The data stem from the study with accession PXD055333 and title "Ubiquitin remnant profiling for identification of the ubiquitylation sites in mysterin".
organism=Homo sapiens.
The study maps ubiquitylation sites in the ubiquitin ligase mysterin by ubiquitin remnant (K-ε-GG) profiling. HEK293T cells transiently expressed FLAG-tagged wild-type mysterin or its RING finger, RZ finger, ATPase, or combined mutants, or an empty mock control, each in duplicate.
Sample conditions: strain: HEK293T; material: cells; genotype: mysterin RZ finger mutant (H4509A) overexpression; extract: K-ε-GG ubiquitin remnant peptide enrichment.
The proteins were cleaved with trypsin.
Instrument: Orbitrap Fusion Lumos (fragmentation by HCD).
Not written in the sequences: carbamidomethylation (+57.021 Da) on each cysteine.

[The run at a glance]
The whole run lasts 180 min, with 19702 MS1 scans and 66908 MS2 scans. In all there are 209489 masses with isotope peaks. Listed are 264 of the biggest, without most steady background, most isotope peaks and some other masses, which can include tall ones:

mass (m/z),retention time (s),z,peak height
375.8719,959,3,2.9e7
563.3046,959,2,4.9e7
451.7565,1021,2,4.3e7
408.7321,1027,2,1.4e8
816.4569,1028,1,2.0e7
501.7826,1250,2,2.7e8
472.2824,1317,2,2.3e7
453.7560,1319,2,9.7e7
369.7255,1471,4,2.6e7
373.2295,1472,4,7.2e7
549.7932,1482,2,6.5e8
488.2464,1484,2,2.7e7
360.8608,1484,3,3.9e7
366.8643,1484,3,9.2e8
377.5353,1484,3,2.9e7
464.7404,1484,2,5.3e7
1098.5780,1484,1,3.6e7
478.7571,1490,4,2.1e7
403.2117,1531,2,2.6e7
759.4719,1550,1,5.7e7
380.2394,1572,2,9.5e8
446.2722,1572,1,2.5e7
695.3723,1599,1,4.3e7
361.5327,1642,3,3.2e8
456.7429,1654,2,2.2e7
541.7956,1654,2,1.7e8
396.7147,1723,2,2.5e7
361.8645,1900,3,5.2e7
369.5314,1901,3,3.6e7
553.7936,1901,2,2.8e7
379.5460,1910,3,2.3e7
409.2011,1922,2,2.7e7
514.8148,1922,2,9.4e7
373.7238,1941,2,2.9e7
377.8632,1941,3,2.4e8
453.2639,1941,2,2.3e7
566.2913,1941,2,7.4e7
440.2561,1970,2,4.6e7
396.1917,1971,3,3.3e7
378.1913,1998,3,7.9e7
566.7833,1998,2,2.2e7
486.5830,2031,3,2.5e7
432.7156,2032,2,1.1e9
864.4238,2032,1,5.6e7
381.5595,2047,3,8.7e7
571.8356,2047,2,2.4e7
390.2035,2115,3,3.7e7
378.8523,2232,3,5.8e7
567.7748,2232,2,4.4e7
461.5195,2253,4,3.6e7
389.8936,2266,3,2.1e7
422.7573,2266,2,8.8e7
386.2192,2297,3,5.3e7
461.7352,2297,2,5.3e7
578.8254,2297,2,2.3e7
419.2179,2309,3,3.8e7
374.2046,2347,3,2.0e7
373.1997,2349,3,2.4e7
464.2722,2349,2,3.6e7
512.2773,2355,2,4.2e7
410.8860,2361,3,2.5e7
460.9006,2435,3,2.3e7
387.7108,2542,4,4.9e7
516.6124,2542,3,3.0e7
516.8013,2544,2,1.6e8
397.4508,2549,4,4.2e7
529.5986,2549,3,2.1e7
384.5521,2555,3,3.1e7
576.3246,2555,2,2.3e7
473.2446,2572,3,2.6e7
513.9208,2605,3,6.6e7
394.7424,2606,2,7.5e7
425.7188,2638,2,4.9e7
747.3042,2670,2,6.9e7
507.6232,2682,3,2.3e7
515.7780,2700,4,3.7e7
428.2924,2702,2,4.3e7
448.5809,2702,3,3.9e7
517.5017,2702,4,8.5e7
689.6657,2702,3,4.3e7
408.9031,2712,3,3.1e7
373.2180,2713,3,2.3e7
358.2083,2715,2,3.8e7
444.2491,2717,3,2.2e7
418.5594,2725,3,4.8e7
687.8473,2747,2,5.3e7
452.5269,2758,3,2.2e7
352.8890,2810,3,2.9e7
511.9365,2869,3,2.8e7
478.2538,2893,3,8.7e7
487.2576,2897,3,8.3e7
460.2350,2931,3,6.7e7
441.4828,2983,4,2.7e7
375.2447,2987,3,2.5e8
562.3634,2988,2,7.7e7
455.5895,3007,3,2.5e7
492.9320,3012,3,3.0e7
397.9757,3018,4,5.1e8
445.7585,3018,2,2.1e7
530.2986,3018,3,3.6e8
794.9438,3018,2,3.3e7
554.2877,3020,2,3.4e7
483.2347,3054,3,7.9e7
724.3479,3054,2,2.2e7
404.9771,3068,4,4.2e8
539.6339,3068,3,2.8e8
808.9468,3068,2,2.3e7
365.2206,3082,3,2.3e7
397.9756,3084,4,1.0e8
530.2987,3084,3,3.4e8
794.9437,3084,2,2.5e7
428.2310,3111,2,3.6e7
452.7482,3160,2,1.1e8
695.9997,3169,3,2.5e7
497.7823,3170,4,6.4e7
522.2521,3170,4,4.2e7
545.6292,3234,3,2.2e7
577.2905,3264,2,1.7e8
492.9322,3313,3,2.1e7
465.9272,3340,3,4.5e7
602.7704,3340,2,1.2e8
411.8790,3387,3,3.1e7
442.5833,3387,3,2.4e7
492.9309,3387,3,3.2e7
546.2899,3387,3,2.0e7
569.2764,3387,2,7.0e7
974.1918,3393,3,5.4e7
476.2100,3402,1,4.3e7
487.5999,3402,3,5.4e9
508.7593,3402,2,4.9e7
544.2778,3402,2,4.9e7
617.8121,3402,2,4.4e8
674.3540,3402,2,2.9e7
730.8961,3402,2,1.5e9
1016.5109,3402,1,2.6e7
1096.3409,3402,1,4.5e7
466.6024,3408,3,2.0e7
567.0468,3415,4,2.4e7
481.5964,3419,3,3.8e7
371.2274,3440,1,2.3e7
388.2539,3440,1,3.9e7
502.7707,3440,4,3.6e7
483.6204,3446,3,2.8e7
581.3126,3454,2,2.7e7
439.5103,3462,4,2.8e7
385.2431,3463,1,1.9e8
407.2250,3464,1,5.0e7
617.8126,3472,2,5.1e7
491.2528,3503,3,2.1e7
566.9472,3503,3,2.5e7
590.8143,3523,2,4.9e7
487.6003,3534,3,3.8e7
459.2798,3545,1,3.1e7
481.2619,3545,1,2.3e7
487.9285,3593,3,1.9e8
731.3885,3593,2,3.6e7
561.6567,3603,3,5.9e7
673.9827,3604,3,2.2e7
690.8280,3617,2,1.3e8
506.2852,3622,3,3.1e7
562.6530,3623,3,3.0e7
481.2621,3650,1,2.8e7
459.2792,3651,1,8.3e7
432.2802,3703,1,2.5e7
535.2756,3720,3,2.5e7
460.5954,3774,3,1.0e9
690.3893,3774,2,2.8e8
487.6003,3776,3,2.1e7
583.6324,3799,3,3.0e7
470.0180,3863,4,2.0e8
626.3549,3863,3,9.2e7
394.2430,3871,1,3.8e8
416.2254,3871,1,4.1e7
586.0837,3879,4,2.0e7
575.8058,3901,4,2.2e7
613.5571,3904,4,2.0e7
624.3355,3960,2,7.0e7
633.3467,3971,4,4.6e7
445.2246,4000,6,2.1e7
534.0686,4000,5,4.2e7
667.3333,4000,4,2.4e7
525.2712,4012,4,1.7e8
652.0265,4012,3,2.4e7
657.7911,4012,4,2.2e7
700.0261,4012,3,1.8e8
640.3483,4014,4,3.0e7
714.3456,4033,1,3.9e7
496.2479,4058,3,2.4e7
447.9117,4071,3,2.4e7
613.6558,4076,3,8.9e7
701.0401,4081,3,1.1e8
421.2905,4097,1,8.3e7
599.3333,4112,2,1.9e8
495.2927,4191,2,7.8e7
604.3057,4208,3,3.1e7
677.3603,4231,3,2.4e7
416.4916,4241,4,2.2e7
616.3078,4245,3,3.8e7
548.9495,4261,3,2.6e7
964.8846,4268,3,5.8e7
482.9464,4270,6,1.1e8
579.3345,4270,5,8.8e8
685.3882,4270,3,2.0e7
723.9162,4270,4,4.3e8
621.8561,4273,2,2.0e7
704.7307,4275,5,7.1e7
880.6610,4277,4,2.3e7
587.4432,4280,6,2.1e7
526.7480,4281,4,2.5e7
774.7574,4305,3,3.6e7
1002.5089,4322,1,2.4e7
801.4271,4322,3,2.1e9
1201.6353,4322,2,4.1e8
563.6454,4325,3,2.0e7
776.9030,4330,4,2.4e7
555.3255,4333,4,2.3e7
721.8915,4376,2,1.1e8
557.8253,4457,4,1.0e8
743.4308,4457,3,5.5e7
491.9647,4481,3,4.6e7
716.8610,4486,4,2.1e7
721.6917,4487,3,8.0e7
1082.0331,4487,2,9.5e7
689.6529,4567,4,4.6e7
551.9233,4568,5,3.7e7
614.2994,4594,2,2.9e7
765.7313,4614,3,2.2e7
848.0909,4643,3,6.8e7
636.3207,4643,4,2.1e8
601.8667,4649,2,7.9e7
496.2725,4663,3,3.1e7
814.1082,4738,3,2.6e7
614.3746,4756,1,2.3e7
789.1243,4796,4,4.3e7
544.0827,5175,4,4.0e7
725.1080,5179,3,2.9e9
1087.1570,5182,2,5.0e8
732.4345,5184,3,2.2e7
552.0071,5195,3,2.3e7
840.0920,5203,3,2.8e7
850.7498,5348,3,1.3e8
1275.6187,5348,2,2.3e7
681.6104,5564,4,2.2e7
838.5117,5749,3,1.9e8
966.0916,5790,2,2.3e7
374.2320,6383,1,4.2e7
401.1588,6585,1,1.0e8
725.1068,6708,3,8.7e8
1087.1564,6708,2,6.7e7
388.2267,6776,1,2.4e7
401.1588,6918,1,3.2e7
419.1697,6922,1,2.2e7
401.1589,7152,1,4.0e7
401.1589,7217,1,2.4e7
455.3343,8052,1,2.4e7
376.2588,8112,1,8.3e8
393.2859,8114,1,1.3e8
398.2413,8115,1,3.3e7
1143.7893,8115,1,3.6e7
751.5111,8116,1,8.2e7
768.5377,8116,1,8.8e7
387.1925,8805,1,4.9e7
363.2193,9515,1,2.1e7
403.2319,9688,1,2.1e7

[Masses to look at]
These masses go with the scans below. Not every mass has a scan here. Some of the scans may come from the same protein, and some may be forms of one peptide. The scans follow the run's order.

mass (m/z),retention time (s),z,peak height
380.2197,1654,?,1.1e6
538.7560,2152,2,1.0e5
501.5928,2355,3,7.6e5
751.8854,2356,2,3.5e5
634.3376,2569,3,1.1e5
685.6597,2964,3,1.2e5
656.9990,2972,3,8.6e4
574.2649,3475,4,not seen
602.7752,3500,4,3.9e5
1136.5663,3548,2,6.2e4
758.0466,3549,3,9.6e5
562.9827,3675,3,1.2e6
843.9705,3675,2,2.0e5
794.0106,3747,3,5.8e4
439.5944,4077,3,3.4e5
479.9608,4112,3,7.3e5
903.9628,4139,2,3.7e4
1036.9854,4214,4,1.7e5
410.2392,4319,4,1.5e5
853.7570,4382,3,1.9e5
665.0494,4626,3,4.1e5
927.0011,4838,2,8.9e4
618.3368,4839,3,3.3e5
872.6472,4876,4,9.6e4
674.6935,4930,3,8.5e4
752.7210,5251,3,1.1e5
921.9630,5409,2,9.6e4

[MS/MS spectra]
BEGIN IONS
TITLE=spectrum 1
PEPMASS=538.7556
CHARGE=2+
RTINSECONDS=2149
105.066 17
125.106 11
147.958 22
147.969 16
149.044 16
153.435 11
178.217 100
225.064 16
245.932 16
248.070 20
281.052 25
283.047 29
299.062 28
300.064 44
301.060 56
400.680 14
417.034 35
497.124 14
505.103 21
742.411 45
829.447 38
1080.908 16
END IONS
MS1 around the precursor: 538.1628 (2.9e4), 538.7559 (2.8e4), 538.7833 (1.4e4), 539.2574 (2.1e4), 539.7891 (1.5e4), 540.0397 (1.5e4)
Fragment annotation: 742.41 y6, 829.45 y7 +S, 248.07 b2 +SC
Rank 1: SCSPELQQK
P(correct): 0.90
Protein: Carbonyl reductase [NADPH] 1 (CBR1, P16152)

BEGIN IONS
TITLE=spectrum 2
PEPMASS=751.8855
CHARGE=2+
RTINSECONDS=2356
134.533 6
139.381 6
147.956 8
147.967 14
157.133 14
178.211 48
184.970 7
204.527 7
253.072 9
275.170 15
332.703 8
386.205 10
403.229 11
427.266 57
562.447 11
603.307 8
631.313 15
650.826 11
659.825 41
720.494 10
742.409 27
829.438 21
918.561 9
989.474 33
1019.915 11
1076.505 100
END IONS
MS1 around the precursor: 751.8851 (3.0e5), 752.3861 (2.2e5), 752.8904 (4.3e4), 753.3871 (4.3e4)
Fragment annotation: 275.17 y2 +QK, 403.23 y3 +Q, 742.41 y6 +PEL, 829.44 y7 +S, 989.47 y8 +C, 1076.51 y9 +S, 659.83 y10++ +K(+114.04), 427.27 b3 +ALK(+114.04), 386.21 y3-NH3, 650.83 y10-H2O++, 157.13 a2
Rank 1: ALK(+114.04)SCSPELQQK
P(correct): 0.99
Protein: Carbonyl reductase [NADPH] 1 (CBR1, P16152)

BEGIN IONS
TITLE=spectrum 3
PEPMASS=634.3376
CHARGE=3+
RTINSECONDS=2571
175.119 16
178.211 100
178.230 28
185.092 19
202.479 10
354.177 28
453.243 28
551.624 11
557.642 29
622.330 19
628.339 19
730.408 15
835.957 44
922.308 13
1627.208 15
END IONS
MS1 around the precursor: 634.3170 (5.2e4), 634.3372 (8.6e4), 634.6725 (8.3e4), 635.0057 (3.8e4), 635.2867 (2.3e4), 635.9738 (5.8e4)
Fragment annotation: -
Rank 1: unknown

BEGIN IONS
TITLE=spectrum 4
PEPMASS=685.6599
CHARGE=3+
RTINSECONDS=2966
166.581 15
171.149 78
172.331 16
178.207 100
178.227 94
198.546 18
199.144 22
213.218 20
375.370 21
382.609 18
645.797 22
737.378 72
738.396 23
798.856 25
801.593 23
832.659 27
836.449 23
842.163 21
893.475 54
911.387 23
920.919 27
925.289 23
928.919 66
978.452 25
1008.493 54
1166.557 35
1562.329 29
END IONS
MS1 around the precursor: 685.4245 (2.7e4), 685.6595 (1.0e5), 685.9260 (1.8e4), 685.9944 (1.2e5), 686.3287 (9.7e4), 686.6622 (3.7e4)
Fragment annotation: 737.38 y6, 836.45 y7 +V, 893.48 y8 +G, 1008.49 y9 +D, 1166.56 y11 +GT, 928.92 y15++, 978.45 y16++ +V, 199.14 b2 +VV, 798.86 y14-H2O++, 171.15 a2
Rank 1: VVK(+114.04)QCCGTDGVEANYIK
P(correct): 0.90
Protein: Splicing factor 3B subunit 1 (SF3B1, O75533)

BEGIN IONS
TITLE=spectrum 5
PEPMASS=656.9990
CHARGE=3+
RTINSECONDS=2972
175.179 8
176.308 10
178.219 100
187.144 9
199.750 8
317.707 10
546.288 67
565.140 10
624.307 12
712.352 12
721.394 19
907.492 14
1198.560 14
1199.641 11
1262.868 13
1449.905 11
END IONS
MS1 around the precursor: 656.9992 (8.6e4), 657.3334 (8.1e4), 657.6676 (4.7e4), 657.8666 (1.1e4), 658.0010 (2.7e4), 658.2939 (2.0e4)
Fragment annotation: 546.29 y5, 721.39 b6, 907.49 b8 +VS, 712.35 b11++ +CNK(+114.04)
Rank 1: ILDHLEVSCNK(+114.04)PSTNK
P(correct): 0.60
Protein: HAUS augmin-like complex subunit 6 (HAUS6, Q7Z4H7), if the peptide is right

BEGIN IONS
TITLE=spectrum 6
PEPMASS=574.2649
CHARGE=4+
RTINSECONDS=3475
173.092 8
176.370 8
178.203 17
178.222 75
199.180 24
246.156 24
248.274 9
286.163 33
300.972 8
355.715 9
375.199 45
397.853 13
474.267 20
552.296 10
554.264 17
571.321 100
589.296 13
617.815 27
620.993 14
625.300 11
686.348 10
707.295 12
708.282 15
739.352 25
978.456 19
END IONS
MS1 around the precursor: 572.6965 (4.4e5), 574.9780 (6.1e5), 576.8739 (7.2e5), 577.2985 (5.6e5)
Fragment annotation: 246.16 y2 +AR, 375.20 y3 +E, 474.27 y4 +V, 571.32 y5 +P, 286.16 y5++, 686.35 y6 +D, 978.46 y8 +EY, 554.26 b4, 625.30 b5 +A
Rank 1: KFYDANYDGK(+114.04)EYDPVEAR
P(correct): 0.98
Protein: Microtubule-associated protein RP/EB family member 2 (MAPRE2, Q15555)

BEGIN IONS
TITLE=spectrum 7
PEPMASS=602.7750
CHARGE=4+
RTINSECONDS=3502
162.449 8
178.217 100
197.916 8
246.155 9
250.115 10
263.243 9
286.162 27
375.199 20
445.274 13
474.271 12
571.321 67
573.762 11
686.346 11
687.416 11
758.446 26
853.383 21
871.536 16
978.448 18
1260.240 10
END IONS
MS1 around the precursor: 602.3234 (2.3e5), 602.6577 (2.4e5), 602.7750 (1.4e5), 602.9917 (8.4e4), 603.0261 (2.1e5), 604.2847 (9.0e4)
Fragment annotation: 246.16 y2 +AR, 375.20 y3 +E, 474.27 y4 +V, 571.32 y5 +P, 286.16 y5++, 686.35 y6 +D, 978.45 y8 +EY, 853.38 b6
Rank 1: K(+114.04)FYDANYDGK(+114.04)EYDPVEAR
P(correct): 0.35
Protein: Microtubule-associated protein RP/EB family member 2 (MAPRE2, Q15555), if the peptide is right

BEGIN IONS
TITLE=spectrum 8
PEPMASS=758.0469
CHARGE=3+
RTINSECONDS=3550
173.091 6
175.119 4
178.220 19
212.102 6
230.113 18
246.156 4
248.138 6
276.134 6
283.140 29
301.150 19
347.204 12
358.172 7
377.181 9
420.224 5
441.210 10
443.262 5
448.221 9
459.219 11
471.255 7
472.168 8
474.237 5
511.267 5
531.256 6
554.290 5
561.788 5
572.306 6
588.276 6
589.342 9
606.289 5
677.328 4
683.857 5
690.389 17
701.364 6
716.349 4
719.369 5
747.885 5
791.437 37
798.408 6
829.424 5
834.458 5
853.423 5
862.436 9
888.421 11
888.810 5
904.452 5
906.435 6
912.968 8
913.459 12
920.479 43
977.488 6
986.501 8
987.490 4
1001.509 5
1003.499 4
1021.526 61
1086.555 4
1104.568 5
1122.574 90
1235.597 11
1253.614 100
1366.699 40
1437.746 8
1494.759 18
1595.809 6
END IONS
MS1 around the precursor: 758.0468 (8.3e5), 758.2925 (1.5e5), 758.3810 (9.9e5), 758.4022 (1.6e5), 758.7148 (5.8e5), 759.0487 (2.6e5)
Fragment annotation: 175.12 y1 +R, 246.16 y2 +A, 347.20 y3 +T, 589.34 y4 +K(+114.04), 690.39 y5 +T, 791.44 y6 +T, 920.48 y7 +E, 1021.53 y8 +T, 511.27 y8++, 1122.57 y9 +T, 561.79 y9++, 1253.61 y10 +M, 1366.70 y11 +I, 683.86 y11++, 1437.75 y12 +A, 719.37 y12++, 1494.76 y13 +G, 747.89 y13++, 1595.81 y14 +T, 798.41 y14++, 862.44 y16++ +GA, 912.97 y17++ +T, 986.50 y18++ +F, 173.09 b2 +AT, 301.15 b3 +Q, 448.22 b4 +F, 606.29 b6 +TG, 677.33 b7 +A, 906.44 b10 +TGA, 1104.57 y9-H2O, 1235.60 y10-H2O, 853.42 y16-H2O++, 904.45 y17-NH3++, 977.49 y18-H2O++, 283.14 b3-H2O, 531.26 b5-H2O, 588.28 b6-H2O, 888.42 b10-H2O, 1001.51 b11-H2O, 420.22 a4, 212.10 internal-TQ-H2O, 230.11 internal-TQ, 248.14 internal-QF-CO, 276.13 internal-QF, 377.18 internal-TQF
Rank 1: ATQFTGATGAIMTTETTK(+114.04)TAR
P(correct): 0.99
Protein: Desmoglein-2 (DSG2, Q14126)

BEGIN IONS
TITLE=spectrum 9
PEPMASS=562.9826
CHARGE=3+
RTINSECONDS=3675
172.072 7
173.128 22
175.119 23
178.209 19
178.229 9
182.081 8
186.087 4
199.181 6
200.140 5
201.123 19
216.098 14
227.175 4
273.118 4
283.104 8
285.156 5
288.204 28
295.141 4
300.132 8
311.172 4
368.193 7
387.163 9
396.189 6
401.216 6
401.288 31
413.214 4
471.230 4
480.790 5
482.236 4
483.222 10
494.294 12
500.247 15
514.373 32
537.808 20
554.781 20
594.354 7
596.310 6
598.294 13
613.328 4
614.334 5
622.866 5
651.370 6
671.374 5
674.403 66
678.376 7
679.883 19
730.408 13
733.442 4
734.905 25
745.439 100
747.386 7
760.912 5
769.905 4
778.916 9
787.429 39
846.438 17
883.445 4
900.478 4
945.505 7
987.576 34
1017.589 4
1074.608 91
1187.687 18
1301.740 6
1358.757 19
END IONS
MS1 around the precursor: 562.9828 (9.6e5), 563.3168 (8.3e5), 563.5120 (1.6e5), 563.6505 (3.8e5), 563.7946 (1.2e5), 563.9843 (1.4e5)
Fragment annotation: 175.12 y1 +R, 288.20 y2 +L, 401.29 y3 +I, 514.37 y4 +L, 674.40 y5 +C, 745.44 y6 +A, 987.58 y7 +K(+114.04), 494.29 y7++, 1074.61 y8 +S, 537.81 y8++, 1187.69 y9 +I, 594.35 y9++, 1301.74 y10 +N, 651.37 y10++, 1358.76 y11 +G, 679.88 y11++, 787.43 y13++ +SQ, 201.12 b2 +IS, 500.25 b5 +QGN, 613.33 b6 +I, 671.37 y11-NH3++, 734.91 y12-H2O++, 778.92 y13-NH3++, 311.17 b3-H2O, 368.19 b4-H2O, 482.24 b5-H2O, 483.22 b5-NH3, 596.31 b6-NH3, 173.13 a2, 172.07 internal-GN, 186.09 internal-QG, 199.18 internal-LI-CO, 216.10 internal-SQ, 227.18 internal-LI, 273.12 internal-SQG, 285.16 internal-GNI, 300.13 internal-QGN, 387.16 internal-SQGN, 401.22 internal-SK(+114.04)A, 413.21 internal-QGNI
Rank 1: ISQGNISK(+114.04)ACLILR
P(correct): 0.99
Protein: Signal recognition particle subunit SRP72 (SRP72, O76094)

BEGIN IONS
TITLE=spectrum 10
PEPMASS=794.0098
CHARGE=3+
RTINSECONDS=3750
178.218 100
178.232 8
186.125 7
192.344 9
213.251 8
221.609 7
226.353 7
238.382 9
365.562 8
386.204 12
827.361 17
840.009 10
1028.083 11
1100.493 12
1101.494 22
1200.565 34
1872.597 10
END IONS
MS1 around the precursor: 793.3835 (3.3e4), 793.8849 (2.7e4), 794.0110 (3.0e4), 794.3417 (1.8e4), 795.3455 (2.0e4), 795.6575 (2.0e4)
Fragment annotation: -
Rank 1: no peptide assigned

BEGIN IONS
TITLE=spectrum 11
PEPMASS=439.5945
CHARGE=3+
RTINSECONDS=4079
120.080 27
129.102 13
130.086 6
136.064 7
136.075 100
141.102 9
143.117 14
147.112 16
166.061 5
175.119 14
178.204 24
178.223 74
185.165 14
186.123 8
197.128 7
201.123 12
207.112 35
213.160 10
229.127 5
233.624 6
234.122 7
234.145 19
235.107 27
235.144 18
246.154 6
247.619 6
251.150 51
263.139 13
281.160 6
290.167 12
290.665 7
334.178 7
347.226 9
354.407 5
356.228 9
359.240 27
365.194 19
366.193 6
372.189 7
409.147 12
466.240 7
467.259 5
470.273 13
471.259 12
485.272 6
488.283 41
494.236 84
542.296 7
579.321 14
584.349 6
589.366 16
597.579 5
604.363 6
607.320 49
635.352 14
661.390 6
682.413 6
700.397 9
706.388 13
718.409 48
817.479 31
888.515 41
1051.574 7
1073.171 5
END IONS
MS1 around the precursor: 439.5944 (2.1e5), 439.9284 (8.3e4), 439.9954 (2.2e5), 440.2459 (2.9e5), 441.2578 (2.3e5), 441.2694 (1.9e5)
Fragment annotation: 175.12 y1 +R, 246.15 y2 +A, 359.24 y3 +L, 488.28 y4 +E, 635.35 y5 +F, 213.16 b2 +LV, 229.13 y2-NH3, 470.27 y4-H2O, 471.26 y4-NH3, 185.17 a2, 120.08 Imm-F
Rank 1: LVK(+114.04)NLFELAR
P(correct): 0.99
Protein: Vacuolar protein sorting-associated protein 4A (VPS4A, Q9UN37)

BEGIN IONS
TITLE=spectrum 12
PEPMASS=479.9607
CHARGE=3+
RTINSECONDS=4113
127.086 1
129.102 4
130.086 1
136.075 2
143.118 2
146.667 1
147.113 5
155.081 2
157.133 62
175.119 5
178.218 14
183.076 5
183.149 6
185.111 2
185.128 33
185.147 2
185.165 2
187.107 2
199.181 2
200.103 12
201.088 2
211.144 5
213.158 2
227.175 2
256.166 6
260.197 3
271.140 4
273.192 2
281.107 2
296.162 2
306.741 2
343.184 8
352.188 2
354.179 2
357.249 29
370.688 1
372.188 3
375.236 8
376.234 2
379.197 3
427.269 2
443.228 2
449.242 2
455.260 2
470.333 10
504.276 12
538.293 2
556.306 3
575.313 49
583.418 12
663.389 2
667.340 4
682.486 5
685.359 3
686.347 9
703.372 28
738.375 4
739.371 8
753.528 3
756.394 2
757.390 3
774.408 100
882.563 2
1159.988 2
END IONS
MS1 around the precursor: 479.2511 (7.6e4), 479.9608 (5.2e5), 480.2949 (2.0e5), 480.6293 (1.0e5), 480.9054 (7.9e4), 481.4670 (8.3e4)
Fragment annotation: 147.11 y1 +K, 260.20 y2 +I, 357.25 y3 +P, 470.33 y4 +L, 583.42 y5 +I, 682.49 y6 +V, 753.53 y7 +A, 882.56 y8 +E, 201.09 b2 +EA, 556.31 b4 +LK(+114.04), 685.36 b5 +E, 343.18 b5++, 756.39 b6 +A, 129.10 y1-H2O, 130.09 y1-NH3, 183.08 b2-H2O, 296.16 b3-H2O, 538.29 b4-H2O, 667.34 b5-H2O, 738.38 b6-H2O, 739.37 b6-NH3, 427.27 internal-ALK(+114.04), 443.23 internal-K(+114.04)EA
Rank 1: EALK(+114.04)EAVILPIK
P(correct): 0.99
Protein: Vacuolar protein sorting-associated protein 4A (VPS4A, Q9UN37) (or a close relative)

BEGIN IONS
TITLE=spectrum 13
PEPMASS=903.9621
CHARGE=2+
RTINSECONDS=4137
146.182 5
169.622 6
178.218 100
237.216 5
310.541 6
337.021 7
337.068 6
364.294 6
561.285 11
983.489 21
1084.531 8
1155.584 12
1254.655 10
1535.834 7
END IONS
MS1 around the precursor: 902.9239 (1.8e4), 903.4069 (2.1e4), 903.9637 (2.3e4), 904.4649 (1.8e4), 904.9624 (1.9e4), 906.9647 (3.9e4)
Fragment annotation: 561.29 y5, 983.49 y9, 1084.53 y10 +T, 1155.58 y11 +A, 1254.66 y12 +V
Rank 1: (-17.03)-QAQK(+114.04)VATPLPDPMASR
P(correct): 0.90
Protein: Desmoglein-2 (DSG2, Q14126)

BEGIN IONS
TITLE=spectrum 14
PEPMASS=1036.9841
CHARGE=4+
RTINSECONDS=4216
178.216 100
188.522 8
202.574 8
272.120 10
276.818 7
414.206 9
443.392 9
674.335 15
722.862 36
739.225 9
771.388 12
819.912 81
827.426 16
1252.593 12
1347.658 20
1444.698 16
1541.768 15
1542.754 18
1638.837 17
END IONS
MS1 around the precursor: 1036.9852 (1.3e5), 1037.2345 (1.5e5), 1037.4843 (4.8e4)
Fragment annotation: -
Rank 1: no confident match

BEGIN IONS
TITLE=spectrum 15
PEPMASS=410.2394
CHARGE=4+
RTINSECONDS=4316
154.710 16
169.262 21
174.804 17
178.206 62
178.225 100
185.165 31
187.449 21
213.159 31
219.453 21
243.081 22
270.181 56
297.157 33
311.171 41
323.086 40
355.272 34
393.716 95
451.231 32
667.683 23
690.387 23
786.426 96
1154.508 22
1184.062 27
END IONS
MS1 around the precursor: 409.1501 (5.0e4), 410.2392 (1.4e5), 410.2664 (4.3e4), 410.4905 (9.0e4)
Fragment annotation: 786.43 y5, 393.72 y5++, 451.23 y6++ +D, 213.16 b2 +VL, 270.18 b3 +G, 185.17 a2
Rank 1: VLGLLGALDPYK(+114.04)HK
P(correct): 0.80
Lower-ranked matches: VLGLLGALDPYKHK(+114.04) 0.10
These differ only in where the modification sits.
Protein: Serine/threonine-protein kinase mTOR (MTOR, P42345)

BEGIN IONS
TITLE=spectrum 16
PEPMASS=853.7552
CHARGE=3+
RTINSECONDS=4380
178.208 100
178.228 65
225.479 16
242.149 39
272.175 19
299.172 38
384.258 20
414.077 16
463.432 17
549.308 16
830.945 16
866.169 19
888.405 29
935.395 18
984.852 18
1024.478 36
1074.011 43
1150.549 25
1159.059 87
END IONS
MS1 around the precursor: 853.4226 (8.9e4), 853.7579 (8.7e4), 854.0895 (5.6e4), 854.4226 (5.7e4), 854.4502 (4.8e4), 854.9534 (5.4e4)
Fragment annotation: -
Rank 1: no confident match

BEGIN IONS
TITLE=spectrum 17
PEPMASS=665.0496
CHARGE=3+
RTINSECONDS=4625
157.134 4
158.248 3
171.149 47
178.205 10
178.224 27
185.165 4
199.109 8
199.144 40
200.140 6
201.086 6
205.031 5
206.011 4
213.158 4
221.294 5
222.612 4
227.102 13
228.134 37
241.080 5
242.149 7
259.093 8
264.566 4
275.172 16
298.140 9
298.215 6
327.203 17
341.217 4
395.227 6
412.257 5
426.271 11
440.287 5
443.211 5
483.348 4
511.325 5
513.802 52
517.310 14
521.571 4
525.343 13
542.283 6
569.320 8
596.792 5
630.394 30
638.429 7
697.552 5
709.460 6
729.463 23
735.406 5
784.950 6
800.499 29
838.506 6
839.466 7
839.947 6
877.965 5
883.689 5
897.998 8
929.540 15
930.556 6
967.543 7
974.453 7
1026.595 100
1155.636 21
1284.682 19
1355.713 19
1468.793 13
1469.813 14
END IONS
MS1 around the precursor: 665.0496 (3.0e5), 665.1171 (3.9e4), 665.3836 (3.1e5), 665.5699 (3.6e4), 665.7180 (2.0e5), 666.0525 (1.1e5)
Fragment annotation: -
Rank 1: unidentified

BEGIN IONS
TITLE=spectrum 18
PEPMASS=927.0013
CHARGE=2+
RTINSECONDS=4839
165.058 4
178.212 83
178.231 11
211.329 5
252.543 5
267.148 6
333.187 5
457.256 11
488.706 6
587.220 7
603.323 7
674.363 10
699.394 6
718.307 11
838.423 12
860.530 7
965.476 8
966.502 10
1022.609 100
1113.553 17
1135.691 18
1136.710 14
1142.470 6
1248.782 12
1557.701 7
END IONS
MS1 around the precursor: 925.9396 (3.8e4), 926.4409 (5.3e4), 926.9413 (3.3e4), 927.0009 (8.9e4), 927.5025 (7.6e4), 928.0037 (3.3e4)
Fragment annotation: 457.26 y4, 699.39 y5 +K(+114.04), 1022.61 y8 +PLI, 1135.69 y9 +L, 1248.78 y10 +L, 718.31 b6, 587.22 b5-H2O
Rank 1: DVCTELLPLIK(+114.04)PQGR
P(correct): 0.90
Protein: Carbonyl reductase [NADPH] 1 (CBR1, P16152)

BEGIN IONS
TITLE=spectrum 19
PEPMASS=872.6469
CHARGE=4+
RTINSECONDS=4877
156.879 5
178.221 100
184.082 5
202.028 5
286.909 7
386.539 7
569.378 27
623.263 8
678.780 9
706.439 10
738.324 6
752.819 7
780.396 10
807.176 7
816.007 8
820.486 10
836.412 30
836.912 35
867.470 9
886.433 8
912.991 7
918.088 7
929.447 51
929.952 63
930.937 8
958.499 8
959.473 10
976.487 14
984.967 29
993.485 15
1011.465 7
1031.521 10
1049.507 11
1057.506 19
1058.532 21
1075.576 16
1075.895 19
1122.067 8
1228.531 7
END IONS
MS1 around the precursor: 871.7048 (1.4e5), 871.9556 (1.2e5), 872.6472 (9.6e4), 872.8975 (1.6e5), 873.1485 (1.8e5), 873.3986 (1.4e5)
Fragment annotation: -
Rank 1: no reliable match

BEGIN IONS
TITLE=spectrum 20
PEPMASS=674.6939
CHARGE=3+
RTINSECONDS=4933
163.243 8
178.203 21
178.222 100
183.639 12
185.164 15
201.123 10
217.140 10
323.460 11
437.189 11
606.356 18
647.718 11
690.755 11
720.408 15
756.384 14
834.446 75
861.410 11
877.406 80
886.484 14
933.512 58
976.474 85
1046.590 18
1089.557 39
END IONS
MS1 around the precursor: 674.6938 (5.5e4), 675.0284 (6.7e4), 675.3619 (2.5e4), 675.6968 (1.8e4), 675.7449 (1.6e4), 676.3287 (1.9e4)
Fragment annotation: 606.36 y6, 720.41 y7 +N, 834.45 y8 +N, 933.51 y9 +V, 1046.59 y10 +L, 877.41 b7, 976.47 b8 +V, 1089.56 b9 +L
Rank 1: K(+114.04)EYGGLDVLVNNAGIAFK
P(correct): 0.90
Protein: Carbonyl reductase [NADPH] 1 (CBR1, P16152)

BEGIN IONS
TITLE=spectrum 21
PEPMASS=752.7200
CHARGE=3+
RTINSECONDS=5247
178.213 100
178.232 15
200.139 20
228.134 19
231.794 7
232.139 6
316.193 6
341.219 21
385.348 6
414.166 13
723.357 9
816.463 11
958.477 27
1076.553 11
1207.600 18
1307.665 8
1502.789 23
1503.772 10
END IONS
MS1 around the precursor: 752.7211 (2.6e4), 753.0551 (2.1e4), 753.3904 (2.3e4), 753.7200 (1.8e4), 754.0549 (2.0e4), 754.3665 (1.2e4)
Fragment annotation: 232.14 y2 +GR, 816.46 y7, 1076.55 y9 +EM, 1207.60 y10 +M, 1502.79 y13 +PVV, 958.48 y17++, 228.13 b2 +NL, 341.22 b3 +L, 200.14 a2, 414.17 internal-PSND
Rank 1: NLLPSNDPVVMEMASK(+114.04)AIGR
P(correct): 0.90
Protein: Serine/threonine-protein kinase mTOR (MTOR, P42345)

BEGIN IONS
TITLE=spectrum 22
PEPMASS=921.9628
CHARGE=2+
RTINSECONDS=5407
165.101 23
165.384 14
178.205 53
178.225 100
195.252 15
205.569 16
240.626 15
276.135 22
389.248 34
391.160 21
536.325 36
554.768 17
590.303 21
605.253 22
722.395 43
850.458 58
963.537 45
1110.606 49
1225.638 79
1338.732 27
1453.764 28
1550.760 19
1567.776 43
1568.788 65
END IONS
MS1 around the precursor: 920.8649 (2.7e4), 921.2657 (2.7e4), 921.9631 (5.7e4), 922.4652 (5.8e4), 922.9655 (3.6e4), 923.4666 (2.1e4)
Fragment annotation: 389.25 y2 +K(+114.04)K, 536.33 y3 +F, 722.40 y4 +W, 850.46 y5 +Q, 963.54 y6 +I, 1110.61 y7 +F, 1225.64 y8 +D, 1338.73 y9 +L, 1567.78 y11 +DN, 276.14 b2 +FQ, 391.16 b3 +D, 1550.76 y11-NH3, 1568.79 y11 iso1
Rank 1: FQDNLDFIQWFK(+114.04)K
P(correct): 0.95
Protein: Microtubule-associated protein RP/EB family member 2 (MAPRE2, Q15555)

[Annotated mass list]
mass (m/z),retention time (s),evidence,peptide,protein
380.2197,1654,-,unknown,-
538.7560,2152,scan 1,SCSPELQQK,CBR1
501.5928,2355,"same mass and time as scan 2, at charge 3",ALK(+114.04)SCSPELQQK,CBR1
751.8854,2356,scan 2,ALK(+114.04)SCSPELQQK,CBR1
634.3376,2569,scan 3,unknown,-
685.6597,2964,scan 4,VVK(+114.04)QCCGTDGVEANYIK,SF3B1
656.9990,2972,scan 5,ILDHLEVSCNK(+114.04)PSTNK (uncertain),"HAUS6, if the peptide is right"
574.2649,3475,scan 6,KFYDANYDGK(+114.04)EYDPVEAR,MAPRE2
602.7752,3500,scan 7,K(+114.04)FYDANYDGK(+114.04)EYDPVEAR (only a guess),"MAPRE2, if the peptide is right"
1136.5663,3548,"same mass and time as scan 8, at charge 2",ATQFTGATGAIMTTETTK(+114.04)TAR,DSG2
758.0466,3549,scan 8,ATQFTGATGAIMTTETTK(+114.04)TAR,DSG2
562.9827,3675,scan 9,ISQGNISK(+114.04)ACLILR,SRP72
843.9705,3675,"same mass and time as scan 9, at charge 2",ISQGNISK(+114.04)ACLILR,SRP72
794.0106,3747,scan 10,unknown,-
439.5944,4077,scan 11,LVK(+114.04)NLFELAR,VPS4A
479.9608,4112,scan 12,EALK(+114.04)EAVILPIK,VPS4A (or a close relative)
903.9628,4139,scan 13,(-17.03)-QAQK(+114.04)VATPLPDPMASR,DSG2
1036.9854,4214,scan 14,unknown,-
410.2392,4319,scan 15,VLGLLGALDPYK(+114.04)HK (site uncertain),MTOR
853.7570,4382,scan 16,unknown,-
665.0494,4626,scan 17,unknown,-
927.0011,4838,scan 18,DVCTELLPLIK(+114.04)PQGR,CBR1
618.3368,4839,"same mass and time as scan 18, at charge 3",DVCTELLPLIK(+114.04)PQGR,CBR1
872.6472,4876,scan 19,unknown,-
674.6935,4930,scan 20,K(+114.04)EYGGLDVLVNNAGIAFK,CBR1
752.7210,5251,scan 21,NLLPSNDPVVMEMASK(+114.04)AIGR,MTOR
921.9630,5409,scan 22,FQDNLDFIQWFK(+114.04)K,MAPRE2

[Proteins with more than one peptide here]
- Scans 1, 2, 18 and 20: 4 peptides of Carbonyl reductase [NADPH] 1 (CBR1, P16152). These scans cover residues 79-96, 120-134 and 146-157 of its 277 residues.
- Scans 6 and 22: 2 peptides of Microtubule-associated protein RP/EB family member 2 (MAPRE2, Q15555). These scans cover residues 144-173 of its 327 residues. Scan 7 may belong here too.
- Scans 8 and 13: 2 peptides of Desmoglein-2 (DSG2, Q14126). These scans cover residues 729-749 and 916-931 of its 1118 residues.
- Scans 11 and 12: 2 peptides of Vacuolar protein sorting-associated protein 4A (VPS4A, Q9UN37). These scans cover residues 137-148 and 208-217 of its 437 residues. 1 of the peptides could also come from a close relative.
- Scans 15 and 21: 2 peptides of Serine/threonine-protein kinase mTOR (MTOR, P42345). These scans cover residues 113-132 and 887-900 of its 2549 residues.